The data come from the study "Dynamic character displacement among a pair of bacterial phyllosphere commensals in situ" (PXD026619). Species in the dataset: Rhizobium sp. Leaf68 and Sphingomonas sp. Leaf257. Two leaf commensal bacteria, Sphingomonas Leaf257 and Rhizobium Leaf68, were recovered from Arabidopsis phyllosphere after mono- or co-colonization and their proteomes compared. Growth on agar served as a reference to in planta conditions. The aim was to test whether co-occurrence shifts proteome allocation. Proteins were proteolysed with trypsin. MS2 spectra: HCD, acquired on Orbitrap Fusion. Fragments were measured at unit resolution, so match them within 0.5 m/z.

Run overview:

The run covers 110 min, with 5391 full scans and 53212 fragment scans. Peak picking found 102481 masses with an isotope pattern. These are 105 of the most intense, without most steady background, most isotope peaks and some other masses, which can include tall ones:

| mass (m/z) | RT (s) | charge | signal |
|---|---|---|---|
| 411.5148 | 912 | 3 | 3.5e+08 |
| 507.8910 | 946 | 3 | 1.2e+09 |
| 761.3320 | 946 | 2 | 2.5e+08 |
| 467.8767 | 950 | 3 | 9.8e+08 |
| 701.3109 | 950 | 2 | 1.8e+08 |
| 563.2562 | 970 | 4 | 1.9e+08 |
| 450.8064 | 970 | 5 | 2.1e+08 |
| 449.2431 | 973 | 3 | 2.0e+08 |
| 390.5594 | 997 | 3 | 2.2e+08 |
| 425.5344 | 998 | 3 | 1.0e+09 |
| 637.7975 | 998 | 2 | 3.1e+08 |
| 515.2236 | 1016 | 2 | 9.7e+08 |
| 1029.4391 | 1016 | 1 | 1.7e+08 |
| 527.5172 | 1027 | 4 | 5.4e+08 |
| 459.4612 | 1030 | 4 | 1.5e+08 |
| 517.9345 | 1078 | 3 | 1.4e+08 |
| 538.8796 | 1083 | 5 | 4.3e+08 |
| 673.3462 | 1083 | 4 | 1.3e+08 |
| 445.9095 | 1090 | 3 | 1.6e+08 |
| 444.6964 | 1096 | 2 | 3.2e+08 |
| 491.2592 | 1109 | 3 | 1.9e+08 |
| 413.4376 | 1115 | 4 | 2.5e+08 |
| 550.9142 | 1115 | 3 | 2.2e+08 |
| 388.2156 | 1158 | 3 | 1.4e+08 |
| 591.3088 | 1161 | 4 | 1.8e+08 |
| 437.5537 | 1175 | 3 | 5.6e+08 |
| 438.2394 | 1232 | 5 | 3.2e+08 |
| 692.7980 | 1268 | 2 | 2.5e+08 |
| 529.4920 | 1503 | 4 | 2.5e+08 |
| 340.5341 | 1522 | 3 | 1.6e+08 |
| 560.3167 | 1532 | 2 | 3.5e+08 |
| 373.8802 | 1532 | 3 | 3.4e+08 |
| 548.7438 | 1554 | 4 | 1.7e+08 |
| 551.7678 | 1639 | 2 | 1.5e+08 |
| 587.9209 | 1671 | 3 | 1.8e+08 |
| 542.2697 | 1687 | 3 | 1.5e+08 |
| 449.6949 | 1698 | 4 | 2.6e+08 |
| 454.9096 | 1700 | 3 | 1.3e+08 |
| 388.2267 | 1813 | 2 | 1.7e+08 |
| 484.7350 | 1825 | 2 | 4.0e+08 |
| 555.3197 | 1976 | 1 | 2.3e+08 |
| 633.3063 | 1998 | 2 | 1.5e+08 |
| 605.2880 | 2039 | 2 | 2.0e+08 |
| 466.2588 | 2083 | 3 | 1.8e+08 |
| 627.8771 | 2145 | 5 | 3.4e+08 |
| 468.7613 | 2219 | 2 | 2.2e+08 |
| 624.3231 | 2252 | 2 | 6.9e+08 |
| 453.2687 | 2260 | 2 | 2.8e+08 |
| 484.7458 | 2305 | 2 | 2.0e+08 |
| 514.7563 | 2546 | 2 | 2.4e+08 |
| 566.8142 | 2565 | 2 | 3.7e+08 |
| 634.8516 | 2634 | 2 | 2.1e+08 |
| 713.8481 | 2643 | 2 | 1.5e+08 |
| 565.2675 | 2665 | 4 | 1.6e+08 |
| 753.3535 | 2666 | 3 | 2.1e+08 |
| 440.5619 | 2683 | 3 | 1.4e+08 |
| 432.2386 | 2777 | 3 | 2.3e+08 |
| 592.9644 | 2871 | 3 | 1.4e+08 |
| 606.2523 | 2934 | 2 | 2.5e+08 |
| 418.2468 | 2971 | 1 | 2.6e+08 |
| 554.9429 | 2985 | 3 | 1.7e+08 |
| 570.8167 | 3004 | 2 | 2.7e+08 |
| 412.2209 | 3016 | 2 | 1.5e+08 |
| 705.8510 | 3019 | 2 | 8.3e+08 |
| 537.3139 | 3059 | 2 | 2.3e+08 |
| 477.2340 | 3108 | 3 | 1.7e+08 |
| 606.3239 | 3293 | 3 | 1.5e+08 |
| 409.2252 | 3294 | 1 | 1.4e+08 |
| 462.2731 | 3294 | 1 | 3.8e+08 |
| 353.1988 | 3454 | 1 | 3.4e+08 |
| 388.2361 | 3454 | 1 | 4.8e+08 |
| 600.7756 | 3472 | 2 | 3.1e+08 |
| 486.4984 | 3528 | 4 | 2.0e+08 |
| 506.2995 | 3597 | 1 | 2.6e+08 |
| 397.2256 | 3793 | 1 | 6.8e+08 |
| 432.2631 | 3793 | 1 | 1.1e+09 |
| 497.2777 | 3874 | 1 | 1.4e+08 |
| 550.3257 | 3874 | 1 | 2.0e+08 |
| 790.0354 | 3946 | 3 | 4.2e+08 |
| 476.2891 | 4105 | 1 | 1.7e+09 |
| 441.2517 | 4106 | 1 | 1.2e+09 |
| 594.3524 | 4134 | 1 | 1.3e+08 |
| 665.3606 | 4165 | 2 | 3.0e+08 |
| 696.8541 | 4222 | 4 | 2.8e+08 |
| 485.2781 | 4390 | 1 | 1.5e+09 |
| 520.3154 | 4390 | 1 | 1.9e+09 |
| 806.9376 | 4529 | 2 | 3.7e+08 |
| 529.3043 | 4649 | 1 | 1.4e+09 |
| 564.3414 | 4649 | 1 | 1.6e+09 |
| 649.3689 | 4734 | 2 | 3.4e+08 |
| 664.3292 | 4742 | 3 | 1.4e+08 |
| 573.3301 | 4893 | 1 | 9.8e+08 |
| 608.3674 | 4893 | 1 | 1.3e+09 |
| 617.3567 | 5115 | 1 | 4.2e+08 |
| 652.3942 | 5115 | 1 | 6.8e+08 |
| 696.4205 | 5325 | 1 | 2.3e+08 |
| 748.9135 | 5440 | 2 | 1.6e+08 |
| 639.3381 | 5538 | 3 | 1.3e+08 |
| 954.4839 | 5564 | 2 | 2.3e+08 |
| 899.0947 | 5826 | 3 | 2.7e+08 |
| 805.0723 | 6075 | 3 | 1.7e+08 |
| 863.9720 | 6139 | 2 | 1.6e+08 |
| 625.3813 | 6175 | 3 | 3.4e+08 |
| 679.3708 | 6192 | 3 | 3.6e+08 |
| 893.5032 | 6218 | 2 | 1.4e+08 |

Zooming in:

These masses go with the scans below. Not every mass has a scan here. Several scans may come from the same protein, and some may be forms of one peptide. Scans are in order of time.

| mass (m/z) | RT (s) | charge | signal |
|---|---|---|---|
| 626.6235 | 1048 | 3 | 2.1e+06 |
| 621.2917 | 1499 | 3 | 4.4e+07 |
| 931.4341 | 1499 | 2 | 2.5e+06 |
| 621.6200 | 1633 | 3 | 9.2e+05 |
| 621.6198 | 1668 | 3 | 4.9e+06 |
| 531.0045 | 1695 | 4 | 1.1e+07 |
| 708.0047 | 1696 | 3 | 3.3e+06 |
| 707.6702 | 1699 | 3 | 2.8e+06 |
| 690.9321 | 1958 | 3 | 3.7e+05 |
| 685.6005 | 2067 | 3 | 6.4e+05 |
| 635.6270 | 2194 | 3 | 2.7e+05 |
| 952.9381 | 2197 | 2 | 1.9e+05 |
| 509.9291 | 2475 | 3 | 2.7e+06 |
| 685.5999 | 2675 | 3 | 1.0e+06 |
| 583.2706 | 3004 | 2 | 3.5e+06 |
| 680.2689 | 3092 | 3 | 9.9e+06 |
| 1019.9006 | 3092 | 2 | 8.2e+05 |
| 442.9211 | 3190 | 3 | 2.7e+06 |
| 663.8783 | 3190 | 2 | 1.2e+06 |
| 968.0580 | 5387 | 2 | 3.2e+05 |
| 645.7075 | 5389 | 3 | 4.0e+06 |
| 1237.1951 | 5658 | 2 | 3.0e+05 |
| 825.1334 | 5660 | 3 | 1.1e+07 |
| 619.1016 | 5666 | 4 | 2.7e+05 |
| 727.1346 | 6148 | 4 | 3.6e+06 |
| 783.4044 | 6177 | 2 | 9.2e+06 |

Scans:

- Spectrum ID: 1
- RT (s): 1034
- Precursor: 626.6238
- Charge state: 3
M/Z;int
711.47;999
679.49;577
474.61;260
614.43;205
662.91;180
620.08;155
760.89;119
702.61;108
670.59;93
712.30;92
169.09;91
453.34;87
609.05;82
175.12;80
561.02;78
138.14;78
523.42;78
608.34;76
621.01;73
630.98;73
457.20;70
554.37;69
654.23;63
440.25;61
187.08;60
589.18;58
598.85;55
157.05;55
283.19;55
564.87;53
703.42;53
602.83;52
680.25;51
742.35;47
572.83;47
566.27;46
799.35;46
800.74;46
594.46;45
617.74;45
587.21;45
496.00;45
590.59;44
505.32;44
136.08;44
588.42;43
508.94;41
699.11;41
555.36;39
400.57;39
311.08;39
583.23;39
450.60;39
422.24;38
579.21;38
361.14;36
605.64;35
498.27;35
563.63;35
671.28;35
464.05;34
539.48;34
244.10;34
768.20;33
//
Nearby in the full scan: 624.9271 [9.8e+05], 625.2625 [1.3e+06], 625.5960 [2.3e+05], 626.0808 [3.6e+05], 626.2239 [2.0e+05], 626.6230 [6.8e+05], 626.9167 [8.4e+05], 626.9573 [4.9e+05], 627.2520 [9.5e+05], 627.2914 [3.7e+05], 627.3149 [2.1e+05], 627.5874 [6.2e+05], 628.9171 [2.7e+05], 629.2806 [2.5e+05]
Fragment annotation: 175.12 y1; 361.14 y3; 498.27 y4; 742.35 y6; 799.35 y7; 614.43 y11²⁺; 662.91 y12²⁺; 711.47 y13²⁺; 474.61 y13³⁺; 457.20 b5; 554.37 b6; 702.61 y13-H2O²⁺
Putative IDs:
- VGEGNPPVNNTGPM[+15.9949]HGER - firm

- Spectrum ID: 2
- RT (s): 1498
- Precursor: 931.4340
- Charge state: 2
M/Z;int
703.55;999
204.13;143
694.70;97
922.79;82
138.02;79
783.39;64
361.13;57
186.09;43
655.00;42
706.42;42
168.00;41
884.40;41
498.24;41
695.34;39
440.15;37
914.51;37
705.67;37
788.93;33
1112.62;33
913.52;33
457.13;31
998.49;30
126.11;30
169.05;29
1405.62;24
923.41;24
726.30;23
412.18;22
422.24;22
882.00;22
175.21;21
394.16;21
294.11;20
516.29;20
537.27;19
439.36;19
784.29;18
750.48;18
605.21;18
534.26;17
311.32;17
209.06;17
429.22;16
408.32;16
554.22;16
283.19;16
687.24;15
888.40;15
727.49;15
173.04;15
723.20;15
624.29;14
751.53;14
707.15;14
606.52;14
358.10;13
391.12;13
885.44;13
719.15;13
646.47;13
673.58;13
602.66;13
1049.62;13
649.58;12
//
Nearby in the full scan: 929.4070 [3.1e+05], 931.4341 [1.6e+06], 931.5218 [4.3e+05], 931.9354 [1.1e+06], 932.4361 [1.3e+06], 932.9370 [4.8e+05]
Against scan 1, this peptide measures about 16.00 Da lighter. Recurring here: scan 1's b5, y1, y3 and y4. Moved by the same mass, divided by the ion's charge: scan 1's y6 to 726.30, y7 to 783.39, y12²⁺ to 655.00, y13²⁺ to 703.55.
Fragment annotation: 175.21 y1; 361.13 y3; 498.24 y4; 726.30 y6; 783.39 y7; 884.40 y8; 998.49 y9; 1112.62 y10; 655.00 y12²⁺; 1405.62 y13; 703.55 y13²⁺; 788.93 y15²⁺; 882.00 y17²⁺; 457.13 b5; 440.15 b5-NH3; 694.70 y13-H2O²⁺ or y13-NH3²⁺; 784.29 y7 iso1; 885.44 y8 iso1
Putative IDs:
- VGEGNPPVNNTGPMHGER - firm

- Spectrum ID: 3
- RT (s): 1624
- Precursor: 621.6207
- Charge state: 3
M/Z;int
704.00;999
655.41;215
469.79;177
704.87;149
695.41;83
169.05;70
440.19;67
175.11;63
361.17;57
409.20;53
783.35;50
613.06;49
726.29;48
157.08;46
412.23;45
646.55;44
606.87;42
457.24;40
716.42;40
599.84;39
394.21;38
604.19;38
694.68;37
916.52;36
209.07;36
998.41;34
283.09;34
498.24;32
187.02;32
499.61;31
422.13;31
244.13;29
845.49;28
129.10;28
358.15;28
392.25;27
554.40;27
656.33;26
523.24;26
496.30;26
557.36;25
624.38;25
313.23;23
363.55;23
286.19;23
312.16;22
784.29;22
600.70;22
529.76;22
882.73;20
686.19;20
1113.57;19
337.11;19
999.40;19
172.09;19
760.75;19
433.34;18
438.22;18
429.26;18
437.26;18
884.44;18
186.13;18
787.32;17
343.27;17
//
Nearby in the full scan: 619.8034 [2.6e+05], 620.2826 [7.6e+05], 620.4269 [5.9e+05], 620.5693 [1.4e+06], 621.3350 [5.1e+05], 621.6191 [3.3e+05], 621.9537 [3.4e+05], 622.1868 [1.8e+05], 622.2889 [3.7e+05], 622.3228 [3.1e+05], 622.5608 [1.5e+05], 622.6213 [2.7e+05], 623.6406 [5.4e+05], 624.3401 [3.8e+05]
Against scan 2, this peptide measures about 0.99 Da heavier. The peaks in common include scan 2's y3, y4, y6, y7, y8, y9, y12²⁺ and y13²⁺.
Fragment annotation: 175.11 y1; 361.17 y3; 498.24 y4; 726.29 y6; 783.35 y7; 392.25 y7²⁺; 884.44 y8; 998.41 y9; 557.36 y10²⁺; 606.87 y11²⁺; 655.41 y12²⁺; 704.00 y13²⁺; 469.79 y13³⁺; 457.24 b5; 554.40 b6; 440.19 b5-NH3; 129.10 a2; 784.29 y7 iso1; 999.40 y9 iso1
Putative IDs:
- VGEGNPPVN[+0.9840]NTGPMHGER - good
- VGEGNPPVNN[+0.9840]TGPMHGER - speculative

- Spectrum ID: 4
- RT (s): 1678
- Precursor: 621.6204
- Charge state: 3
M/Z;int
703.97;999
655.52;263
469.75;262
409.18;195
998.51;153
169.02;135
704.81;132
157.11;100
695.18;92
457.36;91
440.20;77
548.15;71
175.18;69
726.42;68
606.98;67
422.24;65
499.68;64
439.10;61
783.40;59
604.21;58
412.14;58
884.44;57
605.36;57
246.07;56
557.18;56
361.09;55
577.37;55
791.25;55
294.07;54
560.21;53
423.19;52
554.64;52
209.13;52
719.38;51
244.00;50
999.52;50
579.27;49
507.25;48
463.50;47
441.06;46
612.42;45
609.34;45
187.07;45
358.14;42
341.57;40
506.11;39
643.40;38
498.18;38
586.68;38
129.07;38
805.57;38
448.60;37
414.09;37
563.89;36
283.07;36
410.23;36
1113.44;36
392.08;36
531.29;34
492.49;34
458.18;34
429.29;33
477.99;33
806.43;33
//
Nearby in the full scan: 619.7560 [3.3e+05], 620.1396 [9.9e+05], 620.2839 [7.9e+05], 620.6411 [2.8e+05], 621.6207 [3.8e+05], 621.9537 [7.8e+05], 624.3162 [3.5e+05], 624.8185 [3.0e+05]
The same precursor as scan 3. The peaks in common include that scan's y6, y7, y8, y9, y11²⁺, y12²⁺, y13²⁺ and y13³⁺.
Fragment annotation: 175.18 y1; 726.42 y6; 783.40 y7; 884.44 y8; 998.51 y9; 1113.44 y10; 606.98 y11²⁺; 655.52 y12²⁺; 703.97 y13²⁺; 469.75 y13³⁺; 157.11 b2; 457.36 b5; 440.20 b5-NH3; 695.18 y13-H2O²⁺ or y13-NH3²⁺; 458.18 b5 iso1; 999.52 y9 iso1
Putative IDs:
- VGEGNPPVN[+0.9840]NTGPMHGER - good
- VGEGNPPVNN[+0.9840]TGPMHGER - speculative

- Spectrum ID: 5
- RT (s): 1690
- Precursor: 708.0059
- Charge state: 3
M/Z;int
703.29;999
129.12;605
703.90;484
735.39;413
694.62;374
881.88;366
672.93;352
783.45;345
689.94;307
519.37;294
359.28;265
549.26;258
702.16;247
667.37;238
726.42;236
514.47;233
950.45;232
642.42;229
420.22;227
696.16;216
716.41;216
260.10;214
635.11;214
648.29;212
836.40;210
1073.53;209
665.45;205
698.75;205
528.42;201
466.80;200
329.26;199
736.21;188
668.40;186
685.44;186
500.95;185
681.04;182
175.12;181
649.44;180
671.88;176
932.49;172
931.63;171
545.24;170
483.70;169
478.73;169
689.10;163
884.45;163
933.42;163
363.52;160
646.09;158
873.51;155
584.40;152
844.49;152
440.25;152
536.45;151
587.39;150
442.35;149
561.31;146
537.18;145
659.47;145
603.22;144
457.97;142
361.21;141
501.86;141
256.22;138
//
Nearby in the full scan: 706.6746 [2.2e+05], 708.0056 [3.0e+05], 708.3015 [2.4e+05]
Fragment annotation: 175.12 y1; 361.21 y3; 726.42 y6; 783.45 y7; 884.45 y8; 703.29 y13²⁺; 881.88 y17²⁺; 931.63 y18²⁺; 359.28 b3; 545.24 b5; 716.41 b7; 694.62 y13-H2O²⁺
Putative IDs:
- MKVGEGNPPVNNTGPMHGER with an M+1 precursor - good

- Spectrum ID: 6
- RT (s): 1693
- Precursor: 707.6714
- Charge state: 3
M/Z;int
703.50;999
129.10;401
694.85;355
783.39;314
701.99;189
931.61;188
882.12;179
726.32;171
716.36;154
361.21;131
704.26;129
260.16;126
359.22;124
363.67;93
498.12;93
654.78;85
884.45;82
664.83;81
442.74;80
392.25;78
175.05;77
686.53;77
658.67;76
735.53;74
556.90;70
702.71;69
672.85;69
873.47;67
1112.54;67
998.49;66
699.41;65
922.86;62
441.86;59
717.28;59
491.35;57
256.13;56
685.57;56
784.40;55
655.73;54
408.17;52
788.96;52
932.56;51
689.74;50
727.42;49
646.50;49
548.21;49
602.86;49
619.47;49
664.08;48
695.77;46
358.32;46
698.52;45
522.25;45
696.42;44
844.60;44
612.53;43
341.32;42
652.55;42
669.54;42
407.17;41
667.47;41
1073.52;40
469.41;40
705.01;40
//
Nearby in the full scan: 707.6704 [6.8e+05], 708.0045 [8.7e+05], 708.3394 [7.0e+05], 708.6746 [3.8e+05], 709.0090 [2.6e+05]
Compared with scan 2, the neutral mass is about 259.14 Da heavier. Shared peaks include scan 2's y7, y8, y9, y10, y12²⁺, y13²⁺, y15²⁺ and y17²⁺. Moved by the same mass: scan 2's b5 to 716.36 (b7 here).
Fragment annotation: 175.05 y1; 361.21 y3; 498.12 y4; 726.32 y6; 363.67 y6²⁺; 783.39 y7; 392.25 y7²⁺; 884.45 y8; 442.74 y8²⁺; 998.49 y9; 1112.54 y10; 556.90 y10²⁺; 654.78 y12²⁺; 703.50 y13²⁺; 788.96 y15²⁺; 882.12 y17²⁺; 931.61 y18²⁺; 260.16 b2; 359.22 b3; 716.36 b7; 619.47 b12²⁺; 699.41 b7-NH3; 701.99 p-H2O³⁺; 717.28 b7 iso1; 727.42 y6 iso1; 784.40 y7 iso1
Putative IDs:
- MKVGEGNPPVNNTGPMHGER - firm

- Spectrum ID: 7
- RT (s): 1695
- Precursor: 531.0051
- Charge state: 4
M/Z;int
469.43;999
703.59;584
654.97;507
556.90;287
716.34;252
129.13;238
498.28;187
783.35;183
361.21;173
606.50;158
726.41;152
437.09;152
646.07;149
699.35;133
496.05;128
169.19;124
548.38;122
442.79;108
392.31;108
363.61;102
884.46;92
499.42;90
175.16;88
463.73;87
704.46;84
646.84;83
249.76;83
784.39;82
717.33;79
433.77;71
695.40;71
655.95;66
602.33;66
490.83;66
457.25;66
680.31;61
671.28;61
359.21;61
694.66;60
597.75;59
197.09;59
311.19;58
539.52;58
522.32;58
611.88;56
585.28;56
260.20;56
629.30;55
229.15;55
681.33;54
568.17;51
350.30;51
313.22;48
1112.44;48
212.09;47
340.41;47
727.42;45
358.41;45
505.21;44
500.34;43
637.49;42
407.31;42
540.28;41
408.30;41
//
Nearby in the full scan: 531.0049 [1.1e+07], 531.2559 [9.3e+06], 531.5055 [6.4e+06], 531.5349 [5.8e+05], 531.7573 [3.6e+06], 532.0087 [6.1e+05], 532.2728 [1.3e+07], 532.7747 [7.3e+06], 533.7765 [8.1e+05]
Same neutral mass as scan 6, at another charge and at about the same time. The peaks in common include scan 6's y7, y7²⁺, y8, y8²⁺, y10, y10²⁺, y12²⁺ and y13²⁺.
Fragment annotation: 175.16 y1; 361.21 y3; 498.28 y4; 249.76 y4²⁺; 629.30 y5; 726.41 y6; 363.61 y6²⁺; 783.35 y7; 392.31 y7²⁺; 884.46 y8; 442.79 y8²⁺; 1112.44 y10; 556.90 y10²⁺; 606.50 y11²⁺; 654.97 y12²⁺; 437.09 y12³⁺; 703.59 y13²⁺; 469.43 y13³⁺; 260.20 b2; 359.21 b3; 602.33 b6; 716.34 b7; 407.31 b8²⁺; 505.21 b10²⁺; 646.07 y12-H2O²⁺; 585.28 b6-NH3; 699.35 b7-NH3; 717.33 b7 iso1; 727.42 y6 iso1; 784.39 y7 iso1
Putative IDs:
- MKVGEGNPPVNNTGPMHGER - firm

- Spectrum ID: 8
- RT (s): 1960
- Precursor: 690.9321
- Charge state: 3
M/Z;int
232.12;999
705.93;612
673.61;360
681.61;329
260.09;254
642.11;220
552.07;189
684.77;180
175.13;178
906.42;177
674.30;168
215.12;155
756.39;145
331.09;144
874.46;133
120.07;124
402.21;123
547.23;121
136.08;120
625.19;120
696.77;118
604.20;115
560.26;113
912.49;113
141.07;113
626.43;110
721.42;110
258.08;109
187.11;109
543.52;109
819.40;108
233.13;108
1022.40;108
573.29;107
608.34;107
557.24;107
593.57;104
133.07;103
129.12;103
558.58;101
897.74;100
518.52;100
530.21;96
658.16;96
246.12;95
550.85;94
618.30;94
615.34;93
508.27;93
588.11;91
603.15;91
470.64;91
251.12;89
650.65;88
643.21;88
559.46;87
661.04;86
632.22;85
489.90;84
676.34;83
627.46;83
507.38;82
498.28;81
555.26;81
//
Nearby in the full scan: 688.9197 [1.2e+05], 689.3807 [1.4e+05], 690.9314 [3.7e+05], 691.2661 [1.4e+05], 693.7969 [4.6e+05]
Fragment annotation: 175.13 y1; 721.42 y5; 1022.40 y8; 705.93 y11²⁺; 756.39 y12²⁺; 906.42 y15²⁺; 260.09 b2; 331.09 b3; 560.26 b5; 557.24 y4-NH3; 133.07 a1; 232.12 a2
Putative IDs:
- C[+57.0215]VADNTPC[+57.0215]MSDVM[+15.9949]M[+15.9949]HDR - fair
- C[+57.0215]VADNTPC[+57.0215]M[+15.9949]SDVM[+15.9949]MHDR - speculative

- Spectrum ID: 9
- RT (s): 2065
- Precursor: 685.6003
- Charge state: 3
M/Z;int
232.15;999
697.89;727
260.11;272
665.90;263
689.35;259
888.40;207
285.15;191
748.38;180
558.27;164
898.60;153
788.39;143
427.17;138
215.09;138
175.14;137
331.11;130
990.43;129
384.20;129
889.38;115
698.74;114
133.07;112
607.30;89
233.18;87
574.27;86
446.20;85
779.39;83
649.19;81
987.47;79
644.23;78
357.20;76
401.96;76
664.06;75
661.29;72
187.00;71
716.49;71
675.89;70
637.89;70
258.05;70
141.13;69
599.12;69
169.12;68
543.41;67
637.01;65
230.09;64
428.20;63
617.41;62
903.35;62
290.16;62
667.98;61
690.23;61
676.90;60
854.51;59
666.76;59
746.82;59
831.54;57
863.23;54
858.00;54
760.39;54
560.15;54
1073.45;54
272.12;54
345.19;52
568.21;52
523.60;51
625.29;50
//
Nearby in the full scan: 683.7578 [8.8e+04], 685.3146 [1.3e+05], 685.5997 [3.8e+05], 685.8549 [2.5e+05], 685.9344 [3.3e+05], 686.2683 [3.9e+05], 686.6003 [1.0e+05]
Fragment annotation: 175.14 y1; 290.16 y2; 427.17 y3; 558.27 y4; 689.35 y5; 345.19 y5²⁺; 788.39 y6; 903.35 y7; 990.43 y8; 649.19 y10²⁺; 697.89 y11²⁺; 748.38 y12²⁺; 898.60 y15²⁺; 260.11 b2; 446.20 b4; 661.29 b6; 272.12 y2-H2O; 644.23 b6-NH3; 625.29 b11-H2O²⁺; 133.07 a1; 232.15 a2; 331.11 b3 or y8³⁺; 690.23 y5 iso1
Putative IDs:
- C[+57.0215]VADNTPC[+57.0215]M[+15.9949]SDVMMHDR - firm

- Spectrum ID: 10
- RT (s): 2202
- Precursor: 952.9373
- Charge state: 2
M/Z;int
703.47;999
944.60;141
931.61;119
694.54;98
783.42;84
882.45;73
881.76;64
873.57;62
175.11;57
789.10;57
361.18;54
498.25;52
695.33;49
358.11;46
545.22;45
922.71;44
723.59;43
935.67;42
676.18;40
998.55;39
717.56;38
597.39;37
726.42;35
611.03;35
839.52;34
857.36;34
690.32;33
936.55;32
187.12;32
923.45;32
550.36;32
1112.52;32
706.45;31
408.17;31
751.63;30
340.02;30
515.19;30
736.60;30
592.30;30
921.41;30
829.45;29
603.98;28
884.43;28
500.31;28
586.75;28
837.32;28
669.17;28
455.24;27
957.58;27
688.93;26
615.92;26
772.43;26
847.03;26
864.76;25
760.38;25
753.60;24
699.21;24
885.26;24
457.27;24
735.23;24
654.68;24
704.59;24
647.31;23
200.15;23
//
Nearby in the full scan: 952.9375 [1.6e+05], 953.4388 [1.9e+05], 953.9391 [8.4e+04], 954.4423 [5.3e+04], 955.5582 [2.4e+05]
Relative to scan 2, this peptide measures about 43.01 Da heavier. Recurring here: scan 2's y3, y4, y6, y7, y8, y9, y10 and y13²⁺. Moved by the same mass: that scan's b5 to 500.31.
Fragment annotation: 175.11 y1; 361.18 y3; 498.25 y4; 726.42 y6; 783.42 y7; 884.43 y8; 998.55 y9; 1112.52 y10; 703.47 y13²⁺; 200.15 b2; 500.31 b5; 597.39 b6; 694.54 b7 or y13-H2O²⁺
Putative IDs:
- [+43.0058]-VGEGNPPVNNTGPMHGER - good

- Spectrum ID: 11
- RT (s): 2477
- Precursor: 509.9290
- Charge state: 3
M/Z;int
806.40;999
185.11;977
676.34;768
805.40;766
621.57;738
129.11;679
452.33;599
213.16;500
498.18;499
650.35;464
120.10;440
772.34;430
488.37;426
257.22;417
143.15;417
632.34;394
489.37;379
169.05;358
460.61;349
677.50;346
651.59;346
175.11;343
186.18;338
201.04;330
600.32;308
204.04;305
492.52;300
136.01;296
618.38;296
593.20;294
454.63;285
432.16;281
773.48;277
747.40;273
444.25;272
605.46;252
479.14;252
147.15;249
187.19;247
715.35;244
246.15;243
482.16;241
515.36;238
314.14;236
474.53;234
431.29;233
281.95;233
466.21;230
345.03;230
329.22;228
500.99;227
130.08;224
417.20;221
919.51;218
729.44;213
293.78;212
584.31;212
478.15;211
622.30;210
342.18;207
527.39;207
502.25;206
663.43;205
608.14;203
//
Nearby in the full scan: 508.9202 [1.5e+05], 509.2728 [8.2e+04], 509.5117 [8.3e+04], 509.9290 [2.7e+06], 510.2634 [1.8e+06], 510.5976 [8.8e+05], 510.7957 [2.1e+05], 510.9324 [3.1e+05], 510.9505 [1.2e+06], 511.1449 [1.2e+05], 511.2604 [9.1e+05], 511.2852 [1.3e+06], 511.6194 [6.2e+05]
Fragment annotation: -
Putative IDs: no peptide assigned

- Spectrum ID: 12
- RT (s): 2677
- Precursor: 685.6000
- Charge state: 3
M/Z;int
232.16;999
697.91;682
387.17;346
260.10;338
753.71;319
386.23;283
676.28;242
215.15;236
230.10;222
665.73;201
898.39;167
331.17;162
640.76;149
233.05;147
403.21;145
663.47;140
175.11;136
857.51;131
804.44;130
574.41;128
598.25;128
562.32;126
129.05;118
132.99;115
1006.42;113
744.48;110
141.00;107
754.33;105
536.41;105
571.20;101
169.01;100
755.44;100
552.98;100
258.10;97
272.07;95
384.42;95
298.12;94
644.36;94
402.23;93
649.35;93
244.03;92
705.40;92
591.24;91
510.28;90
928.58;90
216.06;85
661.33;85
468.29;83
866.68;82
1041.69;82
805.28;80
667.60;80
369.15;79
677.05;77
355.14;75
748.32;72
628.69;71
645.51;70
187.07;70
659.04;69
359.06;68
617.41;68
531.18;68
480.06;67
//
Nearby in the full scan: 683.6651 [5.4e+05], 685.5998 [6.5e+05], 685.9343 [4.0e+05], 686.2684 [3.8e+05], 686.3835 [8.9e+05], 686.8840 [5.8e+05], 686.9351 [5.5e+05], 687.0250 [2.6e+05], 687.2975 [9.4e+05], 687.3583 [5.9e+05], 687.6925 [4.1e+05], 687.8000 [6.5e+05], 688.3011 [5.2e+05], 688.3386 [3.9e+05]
Same precursor as scan 9, but 10 min later. A modification may sit on another residue here, which would move the fragments between the two sites. The peaks in common include scan 9's b2, b6, y1, y10²⁺, y11²⁺, y12²⁺ and y15²⁺.
Fragment annotation: 175.11 y1; 705.40 y5; 804.44 y6; 1006.42 y8; 649.35 y10²⁺; 697.91 y11²⁺; 748.32 y12²⁺; 898.39 y15²⁺; 260.10 b2; 331.17 b3; 661.33 b6; 617.41 b11-H2O²⁺; 132.99 a1; 232.16 a2
Putative IDs:
- C[+57.0215]VADNTPC[+57.0215]MSDVMM[+15.9949]HDR - good
- C[+57.0215]VADNTPC[+57.0215]MSDVM[+15.9949]MHDR - speculative

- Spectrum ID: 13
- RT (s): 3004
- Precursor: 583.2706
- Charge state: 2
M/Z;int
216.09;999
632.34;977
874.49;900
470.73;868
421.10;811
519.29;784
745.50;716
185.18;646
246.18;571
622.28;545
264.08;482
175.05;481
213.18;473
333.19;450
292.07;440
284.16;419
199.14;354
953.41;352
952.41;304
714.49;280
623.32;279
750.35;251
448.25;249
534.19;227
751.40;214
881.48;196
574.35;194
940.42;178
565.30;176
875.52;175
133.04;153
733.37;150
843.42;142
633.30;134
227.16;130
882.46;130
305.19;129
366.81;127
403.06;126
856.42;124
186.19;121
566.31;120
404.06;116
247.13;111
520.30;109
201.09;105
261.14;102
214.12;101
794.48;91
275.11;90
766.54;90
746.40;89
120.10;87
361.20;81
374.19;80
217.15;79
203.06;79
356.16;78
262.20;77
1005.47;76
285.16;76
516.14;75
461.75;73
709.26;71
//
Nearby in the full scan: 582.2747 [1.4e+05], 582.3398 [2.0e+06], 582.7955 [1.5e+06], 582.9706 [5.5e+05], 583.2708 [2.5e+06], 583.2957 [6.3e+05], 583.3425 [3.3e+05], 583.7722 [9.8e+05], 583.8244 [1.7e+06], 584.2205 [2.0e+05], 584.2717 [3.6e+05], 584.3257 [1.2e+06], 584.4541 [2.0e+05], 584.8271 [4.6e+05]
Fragment annotation: 175.05 y1; 246.18 y2; 333.19 y3; 448.25 y4; 519.29 y5; 632.34 y6; 745.50 y7; 874.49 y8; 1005.47 y9; 292.07 b2; 421.10 b3; 534.19 b4; 856.42 y8-H2O; 403.06 b3-H2O; 516.14 b4-H2O; 133.04 a1; 264.08 a2; 574.35 p-H2O²⁺; 520.30 y5 iso1; 633.30 y6 iso1; 746.40 y7 iso1; 875.52 y8 iso1
Putative IDs:
- C[+57.0215]MELLADSAR - firm

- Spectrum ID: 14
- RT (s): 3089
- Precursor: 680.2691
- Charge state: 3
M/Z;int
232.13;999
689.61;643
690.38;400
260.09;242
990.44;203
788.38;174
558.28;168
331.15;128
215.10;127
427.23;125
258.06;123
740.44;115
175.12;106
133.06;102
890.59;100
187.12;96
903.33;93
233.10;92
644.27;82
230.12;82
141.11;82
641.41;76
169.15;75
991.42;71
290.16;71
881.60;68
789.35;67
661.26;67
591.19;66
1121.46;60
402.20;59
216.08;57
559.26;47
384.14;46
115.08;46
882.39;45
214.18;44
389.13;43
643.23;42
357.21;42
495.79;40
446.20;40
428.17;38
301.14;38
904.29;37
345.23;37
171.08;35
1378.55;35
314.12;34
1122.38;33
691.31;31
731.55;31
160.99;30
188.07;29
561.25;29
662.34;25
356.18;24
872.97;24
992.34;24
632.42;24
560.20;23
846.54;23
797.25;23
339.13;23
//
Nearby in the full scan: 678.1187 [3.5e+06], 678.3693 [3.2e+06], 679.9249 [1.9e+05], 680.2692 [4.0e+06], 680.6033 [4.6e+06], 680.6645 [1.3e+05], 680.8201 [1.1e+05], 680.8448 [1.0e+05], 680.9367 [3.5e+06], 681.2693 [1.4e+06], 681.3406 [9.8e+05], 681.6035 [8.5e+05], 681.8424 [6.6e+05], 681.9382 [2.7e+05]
Relative to scan 12, the neutral mass is about 15.99 Da lighter. The peaks in common include scan 12's b2, b3, b6 and y1. Moved by the same mass, divided by the ion's charge: scan 12's y6 to 788.38, y8 to 990.44, y10²⁺ to 641.41, y11²⁺ to 689.61, y12²⁺ to 740.44.
Fragment annotation: 175.12 y1; 290.16 y2; 427.23 y3; 214.18 y3²⁺; 558.28 y4; 345.23 y5²⁺; 788.38 y6; 903.33 y7; 990.44 y8; 495.79 y8²⁺; 1121.46 y9; 561.25 y9²⁺; 641.41 y10²⁺; 1378.55 y11; 689.61 y11²⁺; 740.44 y12²⁺; 797.25 y13²⁺; 890.59 y15²⁺; 260.09 b2; 331.15 b3; 446.20 b4; 661.26 b6; 643.23 b6-H2O; 644.27 b6-NH3; 133.06 a1; 232.13 a2; 559.26 y4 iso1; 662.34 b6 iso1; 789.35 y6 iso1; 904.29 y7 iso1; 991.42 y8 iso1; 1122.38 y9 iso1
Putative IDs:
- C[+57.0215]VADNTPC[+57.0215]MSDVMMHDR - firm

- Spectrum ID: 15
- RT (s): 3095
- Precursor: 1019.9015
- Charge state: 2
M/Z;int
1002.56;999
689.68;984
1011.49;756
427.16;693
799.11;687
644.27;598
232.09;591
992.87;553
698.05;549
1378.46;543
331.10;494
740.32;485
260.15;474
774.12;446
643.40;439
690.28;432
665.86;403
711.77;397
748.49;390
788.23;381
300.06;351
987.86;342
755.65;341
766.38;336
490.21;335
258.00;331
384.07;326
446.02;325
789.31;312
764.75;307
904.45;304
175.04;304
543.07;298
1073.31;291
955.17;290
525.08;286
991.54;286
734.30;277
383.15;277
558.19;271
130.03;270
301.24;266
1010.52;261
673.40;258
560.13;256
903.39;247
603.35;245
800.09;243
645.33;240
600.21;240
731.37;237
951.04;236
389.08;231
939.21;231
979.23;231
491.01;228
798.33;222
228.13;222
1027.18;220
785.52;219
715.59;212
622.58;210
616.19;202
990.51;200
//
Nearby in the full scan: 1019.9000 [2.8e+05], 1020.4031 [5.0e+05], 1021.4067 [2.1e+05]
The same neutral mass as scan 14, in a different charge state and at about the same time. Recurring here: scan 14's y1, y3, y4, y6, y7, y8, y11 and y11²⁺.
Fragment annotation: 175.04 y1; 427.16 y3; 558.19 y4; 788.23 y6; 903.39 y7; 990.51 y8; 1378.46 y11; 689.68 y11²⁺; 260.15 b2; 331.10 b3; 446.02 b4; 560.13 b5; 731.37 y12-H2O²⁺; 543.07 b5-NH3; 644.27 b6-NH3; 232.09 a2; 740.32 b7-H2O or y12²⁺; 645.33 b6-NH3 iso1
Putative IDs:
- C[+57.0215]VADNTPC[+57.0215]MSDVMMHDR - firm

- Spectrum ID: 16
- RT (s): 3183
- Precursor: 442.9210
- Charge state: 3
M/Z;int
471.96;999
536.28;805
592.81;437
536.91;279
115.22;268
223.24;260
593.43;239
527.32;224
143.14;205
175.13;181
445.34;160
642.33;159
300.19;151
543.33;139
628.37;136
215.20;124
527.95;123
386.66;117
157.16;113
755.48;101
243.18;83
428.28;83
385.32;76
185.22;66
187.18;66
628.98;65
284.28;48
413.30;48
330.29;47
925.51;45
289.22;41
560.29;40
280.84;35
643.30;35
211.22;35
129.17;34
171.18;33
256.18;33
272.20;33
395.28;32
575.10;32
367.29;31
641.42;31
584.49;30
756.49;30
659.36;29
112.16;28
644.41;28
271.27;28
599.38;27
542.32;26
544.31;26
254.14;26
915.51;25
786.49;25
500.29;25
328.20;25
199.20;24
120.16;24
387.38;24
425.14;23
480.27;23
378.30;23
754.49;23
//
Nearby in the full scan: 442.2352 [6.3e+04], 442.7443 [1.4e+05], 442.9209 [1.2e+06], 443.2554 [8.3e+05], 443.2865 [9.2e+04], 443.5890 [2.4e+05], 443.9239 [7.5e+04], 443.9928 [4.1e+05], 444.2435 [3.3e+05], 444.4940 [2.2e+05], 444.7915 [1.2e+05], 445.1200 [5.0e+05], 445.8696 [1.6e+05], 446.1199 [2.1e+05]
Fragment annotation: 175.13 y1; 445.34 y3; 223.24 y3²⁺; 560.29 y4; 659.36 y5; 386.66 y6²⁺; 471.96 y8²⁺; 536.28 y9²⁺; 592.81 y10²⁺; 628.37 y11²⁺; 143.14 b2; 256.18 b3; 385.32 b4; 157.16 y1-H2O; 428.28 y3-NH3; 542.32 y4-H2O; 543.33 y4-NH3; 641.42 y5-H2O; 642.33 y5-NH3; 755.48 y6-NH3; 367.29 b4-H2O; 115.22 a2; 527.32 y9-H2O²⁺ or a6; 544.31 y4-NH3 iso1; 643.30 y5-NH3 iso1; 756.49 y6-NH3 iso1
Putative IDs:
- AAIEGLLVDNRR - firm

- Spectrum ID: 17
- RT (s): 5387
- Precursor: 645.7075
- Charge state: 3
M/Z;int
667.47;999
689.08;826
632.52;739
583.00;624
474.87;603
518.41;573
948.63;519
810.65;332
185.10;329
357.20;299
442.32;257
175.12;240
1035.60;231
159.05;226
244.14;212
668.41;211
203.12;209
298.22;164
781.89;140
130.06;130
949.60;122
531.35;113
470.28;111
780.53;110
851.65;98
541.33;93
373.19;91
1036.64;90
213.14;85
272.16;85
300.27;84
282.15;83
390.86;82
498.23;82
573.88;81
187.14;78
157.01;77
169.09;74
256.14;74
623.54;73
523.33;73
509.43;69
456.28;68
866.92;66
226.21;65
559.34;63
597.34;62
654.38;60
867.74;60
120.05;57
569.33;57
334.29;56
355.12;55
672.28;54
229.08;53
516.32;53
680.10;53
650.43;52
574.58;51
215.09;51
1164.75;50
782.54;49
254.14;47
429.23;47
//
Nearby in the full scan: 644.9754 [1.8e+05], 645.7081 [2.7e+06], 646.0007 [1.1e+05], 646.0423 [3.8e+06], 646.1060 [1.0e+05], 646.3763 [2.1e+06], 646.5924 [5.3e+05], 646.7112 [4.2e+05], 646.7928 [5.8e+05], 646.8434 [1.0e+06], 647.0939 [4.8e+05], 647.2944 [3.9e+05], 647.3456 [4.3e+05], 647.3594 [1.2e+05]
Fragment annotation: 175.12 y1; 442.32 y4; 667.47 y6; 334.29 y6²⁺; 780.53 y7; 390.86 y7²⁺; 851.65 y8; 948.63 y9; 474.87 y9²⁺; 1035.60 y10; 518.41 y10²⁺; 1164.75 y11; 583.00 y11²⁺; 632.52 y12²⁺; 689.08 y13²⁺; 781.89 y14²⁺; 810.65 y15²⁺; 866.92 y16²⁺; 203.12 b2; 373.19 b4; 559.34 b5; 672.28 b6; 256.14 y2-H2O; 650.43 y6-NH3; 509.43 y10-H2O²⁺; 573.88 y11-H2O²⁺; 623.54 y12-H2O²⁺; 680.10 y13-H2O²⁺; 185.10 b2-H2O; 298.22 b3-H2O; 355.12 b4-H2O; 541.33 b5-H2O; 654.38 b6-H2O; 569.33 b11-H2O²⁺; 531.35 a5; 159.05 Imm-W; 668.41 y6 iso1; 949.60 y9 iso1; 1036.64 y10 iso1
Putative IDs:
- TTLGWLVESPALPKPAVR - firm

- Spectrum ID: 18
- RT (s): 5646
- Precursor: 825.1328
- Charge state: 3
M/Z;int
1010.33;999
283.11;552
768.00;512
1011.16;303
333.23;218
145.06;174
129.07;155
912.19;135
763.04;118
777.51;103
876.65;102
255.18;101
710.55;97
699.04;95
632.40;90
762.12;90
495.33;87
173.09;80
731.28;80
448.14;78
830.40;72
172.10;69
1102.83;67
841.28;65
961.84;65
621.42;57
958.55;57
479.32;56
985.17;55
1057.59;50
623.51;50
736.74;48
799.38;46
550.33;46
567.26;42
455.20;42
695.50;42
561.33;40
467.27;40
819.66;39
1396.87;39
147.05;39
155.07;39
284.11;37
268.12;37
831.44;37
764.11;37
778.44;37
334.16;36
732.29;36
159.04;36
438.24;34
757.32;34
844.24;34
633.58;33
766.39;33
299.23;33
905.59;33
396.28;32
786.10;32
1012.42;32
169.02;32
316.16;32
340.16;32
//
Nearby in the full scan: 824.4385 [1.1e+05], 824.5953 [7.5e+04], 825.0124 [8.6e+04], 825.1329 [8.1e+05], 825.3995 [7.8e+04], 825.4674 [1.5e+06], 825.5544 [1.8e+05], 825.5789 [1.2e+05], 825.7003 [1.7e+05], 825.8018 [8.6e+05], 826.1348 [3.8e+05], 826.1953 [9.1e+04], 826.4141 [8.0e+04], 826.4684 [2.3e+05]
Fragment annotation: 147.05 y1; 333.23 y2; 448.14 y3; 561.33 y4; 632.40 y5; 731.28 y6; 830.40 y7; 958.55 y8; 1057.59 y9; 1396.87 y12; 699.04 y12²⁺; 763.04 y13²⁺; 841.28 y15²⁺; 876.65 y16²⁺; 912.19 y17²⁺; 961.84 y18²⁺; 1010.33 y19²⁺; 1102.83 y21²⁺; 768.00 y22³⁺; 173.09 b2; 455.20 b5; 129.07 y1-H2O; 316.16 y2-NH3; 710.55 y20-H2O³⁺; 155.07 b2-H2O; 438.24 b5-NH3; 145.06 a2; 159.04 Imm-W; 633.58 y5 iso1; 732.29 y6 iso1; 831.44 y7 iso1
Putative IDs:
- TAPGQPVAAGVKPLEVQVVALDWK - firm

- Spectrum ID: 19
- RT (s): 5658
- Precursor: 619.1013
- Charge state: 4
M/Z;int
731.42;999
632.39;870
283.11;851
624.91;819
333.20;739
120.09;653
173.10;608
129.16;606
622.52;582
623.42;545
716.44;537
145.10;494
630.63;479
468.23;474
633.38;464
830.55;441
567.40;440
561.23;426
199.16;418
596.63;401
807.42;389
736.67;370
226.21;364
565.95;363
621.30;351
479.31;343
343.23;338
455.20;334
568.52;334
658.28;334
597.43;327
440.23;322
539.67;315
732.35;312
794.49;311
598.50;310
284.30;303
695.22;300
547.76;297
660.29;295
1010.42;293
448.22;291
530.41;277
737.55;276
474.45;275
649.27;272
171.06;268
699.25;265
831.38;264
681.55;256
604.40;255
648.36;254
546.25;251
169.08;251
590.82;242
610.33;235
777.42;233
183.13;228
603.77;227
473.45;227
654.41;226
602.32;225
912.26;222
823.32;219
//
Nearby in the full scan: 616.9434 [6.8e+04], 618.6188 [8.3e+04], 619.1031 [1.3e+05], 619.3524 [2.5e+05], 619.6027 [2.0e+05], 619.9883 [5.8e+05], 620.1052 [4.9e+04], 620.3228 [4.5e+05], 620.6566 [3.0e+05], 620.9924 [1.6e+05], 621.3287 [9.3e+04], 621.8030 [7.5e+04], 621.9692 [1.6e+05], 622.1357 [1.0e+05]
The same neutral mass as scan 18, in a different charge state and at about the same time. Shared peaks include scan 18's y3, y4, y5, y6, y7, y12²⁺, y17²⁺ and y19²⁺.
Fragment annotation: 333.20 y2; 448.22 y3; 561.23 y4; 632.39 y5; 731.42 y6; 830.55 y7; 699.25 y12²⁺; 912.26 y17²⁺; 1010.42 y19²⁺; 716.44 y20³⁺; 173.10 b2; 455.20 b5; 539.67 b12²⁺; 129.16 y1-H2O; 530.41 b12-H2O²⁺; 145.10 a2; 633.38 y5 iso1; 732.35 y6 iso1; 831.38 y7 iso1
Putative IDs:
- TAPGQPVAAGVKPLEVQVVALDWK - firm

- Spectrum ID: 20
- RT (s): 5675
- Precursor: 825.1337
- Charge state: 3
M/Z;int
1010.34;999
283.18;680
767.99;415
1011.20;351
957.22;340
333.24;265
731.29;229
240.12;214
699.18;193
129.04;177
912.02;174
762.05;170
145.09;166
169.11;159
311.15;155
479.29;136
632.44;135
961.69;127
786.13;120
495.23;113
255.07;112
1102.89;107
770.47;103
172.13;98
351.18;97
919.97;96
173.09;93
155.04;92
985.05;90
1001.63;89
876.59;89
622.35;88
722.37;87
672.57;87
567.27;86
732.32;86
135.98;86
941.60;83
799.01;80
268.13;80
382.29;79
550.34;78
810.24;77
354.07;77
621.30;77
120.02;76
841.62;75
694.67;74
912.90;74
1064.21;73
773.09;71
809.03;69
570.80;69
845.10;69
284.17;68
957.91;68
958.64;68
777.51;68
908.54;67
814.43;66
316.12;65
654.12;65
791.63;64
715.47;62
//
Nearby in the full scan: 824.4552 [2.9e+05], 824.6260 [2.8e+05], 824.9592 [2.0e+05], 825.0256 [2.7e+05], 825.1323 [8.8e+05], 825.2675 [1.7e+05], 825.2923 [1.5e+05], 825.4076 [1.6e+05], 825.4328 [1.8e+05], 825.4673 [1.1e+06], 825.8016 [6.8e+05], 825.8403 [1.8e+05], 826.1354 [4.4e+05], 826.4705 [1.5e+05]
The same precursor as scan 18 and at about the same time. The peaks in common include that scan's y8, y12²⁺, y16²⁺, y17²⁺, y18²⁺, y19²⁺, y21²⁺ and y22³⁺.
Fragment annotation: 333.24 y2; 632.44 y5; 731.29 y6; 958.64 y8; 699.18 y12²⁺; 876.59 y16²⁺; 912.02 y17²⁺; 961.69 y18²⁺; 1010.34 y19²⁺; 1102.89 y21²⁺; 767.99 y22³⁺; 791.63 y23³⁺; 722.37 b8; 957.22 b20²⁺; 129.04 y1-H2O; 316.12 y2-NH3; 941.60 y8-NH3; 155.04 b2-H2O; 145.09 a2; 732.32 y6 iso1
Putative IDs:
- TAPGQPVAAGVKPLEVQVVALDWK - firm

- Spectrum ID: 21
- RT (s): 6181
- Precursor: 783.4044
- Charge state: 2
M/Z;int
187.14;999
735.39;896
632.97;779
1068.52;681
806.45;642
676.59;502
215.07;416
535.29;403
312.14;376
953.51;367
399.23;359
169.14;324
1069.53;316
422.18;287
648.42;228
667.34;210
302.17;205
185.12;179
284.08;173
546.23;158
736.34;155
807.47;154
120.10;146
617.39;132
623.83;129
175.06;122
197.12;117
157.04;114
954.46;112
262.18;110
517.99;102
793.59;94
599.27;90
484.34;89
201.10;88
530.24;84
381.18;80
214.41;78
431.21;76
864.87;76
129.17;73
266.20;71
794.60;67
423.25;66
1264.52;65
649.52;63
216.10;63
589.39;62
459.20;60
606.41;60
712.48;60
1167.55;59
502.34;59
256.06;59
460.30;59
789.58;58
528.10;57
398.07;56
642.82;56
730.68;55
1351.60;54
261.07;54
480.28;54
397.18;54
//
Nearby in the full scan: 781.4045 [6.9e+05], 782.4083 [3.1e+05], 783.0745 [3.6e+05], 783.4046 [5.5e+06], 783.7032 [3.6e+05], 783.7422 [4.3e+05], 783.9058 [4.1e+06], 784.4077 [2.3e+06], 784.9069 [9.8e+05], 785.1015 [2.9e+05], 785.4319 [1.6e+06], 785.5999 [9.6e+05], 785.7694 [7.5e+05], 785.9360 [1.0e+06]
Fragment annotation: 175.06 y1; 262.18 y2; 422.18 y3; 535.29 y4; 648.42 y5; 735.39 y6; 806.45 y7; 953.51 y8; 1068.52 y9; 1167.55 y10; 1264.52 y11; 632.97 y11²⁺; 1351.60 y12; 676.59 y12²⁺; 215.07 b2; 302.17 b3; 399.23 b4; 157.04 y1-H2O; 623.83 y11-H2O²⁺; 667.34 y12-H2O²⁺; 197.12 b2-H2O; 284.08 b3-H2O; 381.18 b4-H2O; 480.28 b5-H2O; 187.14 a2; 120.10 Imm-F; 423.25 y3 iso1; 649.52 y5 iso1; 736.34 y6 iso1; 807.47 y7 iso1; 954.46 y8 iso1; 1069.53 y9 iso1
Putative IDs:
- TISPVDFASLLC[+57.0215]SR - firm

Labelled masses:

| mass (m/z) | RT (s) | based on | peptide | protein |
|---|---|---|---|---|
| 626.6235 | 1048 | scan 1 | VGEGNPPVNNTGPM[+15.9949]HGER | Ubiquinol oxidase polypeptide II (A0A147JC91) |
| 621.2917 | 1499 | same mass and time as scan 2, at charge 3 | VGEGNPPVNNTGPMHGER | Ubiquinol oxidase polypeptide II (A0A147JC91) |
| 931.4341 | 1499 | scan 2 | VGEGNPPVNNTGPMHGER | Ubiquinol oxidase polypeptide II (A0A147JC91) |
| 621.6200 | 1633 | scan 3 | VGEGNPPVN[+0.9840]NTGPMHGER (site uncertain) | Ubiquinol oxidase polypeptide II (A0A147JC91) |
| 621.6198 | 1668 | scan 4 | VGEGNPPVN[+0.9840]NTGPMHGER (site uncertain) | Ubiquinol oxidase polypeptide II (A0A147JC91) |
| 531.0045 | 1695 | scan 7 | MKVGEGNPPVNNTGPMHGER | Ubiquinol oxidase polypeptide II (A0A147JC91) |
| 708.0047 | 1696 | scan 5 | MKVGEGNPPVNNTGPMHGER with an M+1 precursor | Ubiquinol oxidase polypeptide II (A0A147JC91) |
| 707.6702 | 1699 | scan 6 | MKVGEGNPPVNNTGPMHGER | Ubiquinol oxidase polypeptide II (A0A147JC91) |
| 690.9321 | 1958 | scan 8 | C[+57.0215]VADNTPC[+57.0215]MSDVM[+15.9949]M[+15.9949]HDR (site uncertain) | Ubiquinol oxidase polypeptide II (A0A147JC91) |
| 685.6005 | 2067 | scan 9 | C[+57.0215]VADNTPC[+57.0215]M[+15.9949]SDVMMHDR | Ubiquinol oxidase polypeptide II (A0A147JC91) |
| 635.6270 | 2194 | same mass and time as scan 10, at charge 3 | [+43.0058]-VGEGNPPVNNTGPMHGER | Ubiquinol oxidase polypeptide II (A0A147JC91) |
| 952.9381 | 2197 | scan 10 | [+43.0058]-VGEGNPPVNNTGPMHGER | Ubiquinol oxidase polypeptide II (A0A147JC91) |
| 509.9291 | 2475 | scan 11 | not assigned | - |
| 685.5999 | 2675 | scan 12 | C[+57.0215]VADNTPC[+57.0215]MSDVMM[+15.9949]HDR (site uncertain) | Ubiquinol oxidase polypeptide II (A0A147JC91) |
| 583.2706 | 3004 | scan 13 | C[+57.0215]MELLADSAR | Histidine phosphotransferase family protein (A0ABU5LRG3) |
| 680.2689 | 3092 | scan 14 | C[+57.0215]VADNTPC[+57.0215]MSDVMMHDR | Ubiquinol oxidase polypeptide II (A0A147JC91) |
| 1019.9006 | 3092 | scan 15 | C[+57.0215]VADNTPC[+57.0215]MSDVMMHDR | Ubiquinol oxidase polypeptide II (A0A147JC91) |
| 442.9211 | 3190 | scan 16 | AAIEGLLVDNRR | Histidine phosphotransferase family protein (A0ABU5LRG3) |
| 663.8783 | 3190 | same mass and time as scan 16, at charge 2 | AAIEGLLVDNRR | Histidine phosphotransferase family protein (A0ABU5LRG3) |
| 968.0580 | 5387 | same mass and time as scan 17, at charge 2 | TTLGWLVESPALPKPAVR | Histidine phosphotransferase family protein (A0ABU5LRG3) |
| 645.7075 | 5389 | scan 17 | TTLGWLVESPALPKPAVR | Histidine phosphotransferase family protein (A0ABU5LRG3) |
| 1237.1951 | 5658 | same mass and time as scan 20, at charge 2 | TAPGQPVAAGVKPLEVQVVALDWK | Ubiquinol oxidase polypeptide II (A0A147JC91) |
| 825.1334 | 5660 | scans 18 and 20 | TAPGQPVAAGVKPLEVQVVALDWK | Ubiquinol oxidase polypeptide II (A0A147JC91) |
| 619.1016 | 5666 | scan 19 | TAPGQPVAAGVKPLEVQVVALDWK | Ubiquinol oxidase polypeptide II (A0A147JC91) |
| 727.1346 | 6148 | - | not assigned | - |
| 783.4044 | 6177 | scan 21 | TISPVDFASLLC[+57.0215]SR | Histidine phosphotransferase family protein (A0ABU5LRG3) |

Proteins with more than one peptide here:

- Scans 1, 2, 3, 4, 5, 6, 7, 8, 9, 10, 12, 14, 15, 18, 19 and 20: 4 peptides of Ubiquinol oxidase polypeptide II (NS258_02880, A0A147JC91, Sphingomonas sanguinis). These scans cover residues 125-148, 297-313 and 323-342 of its 403 residues.
- Scans 13, 16, 17 and 21: 4 peptides of Histidine phosphotransferase family protein (N4G62_10835, A0ABU5LRG3, Sphingomonas sanguinis). These scans cover residues 2-15, 46-55 and 85-114 of its 214 residues.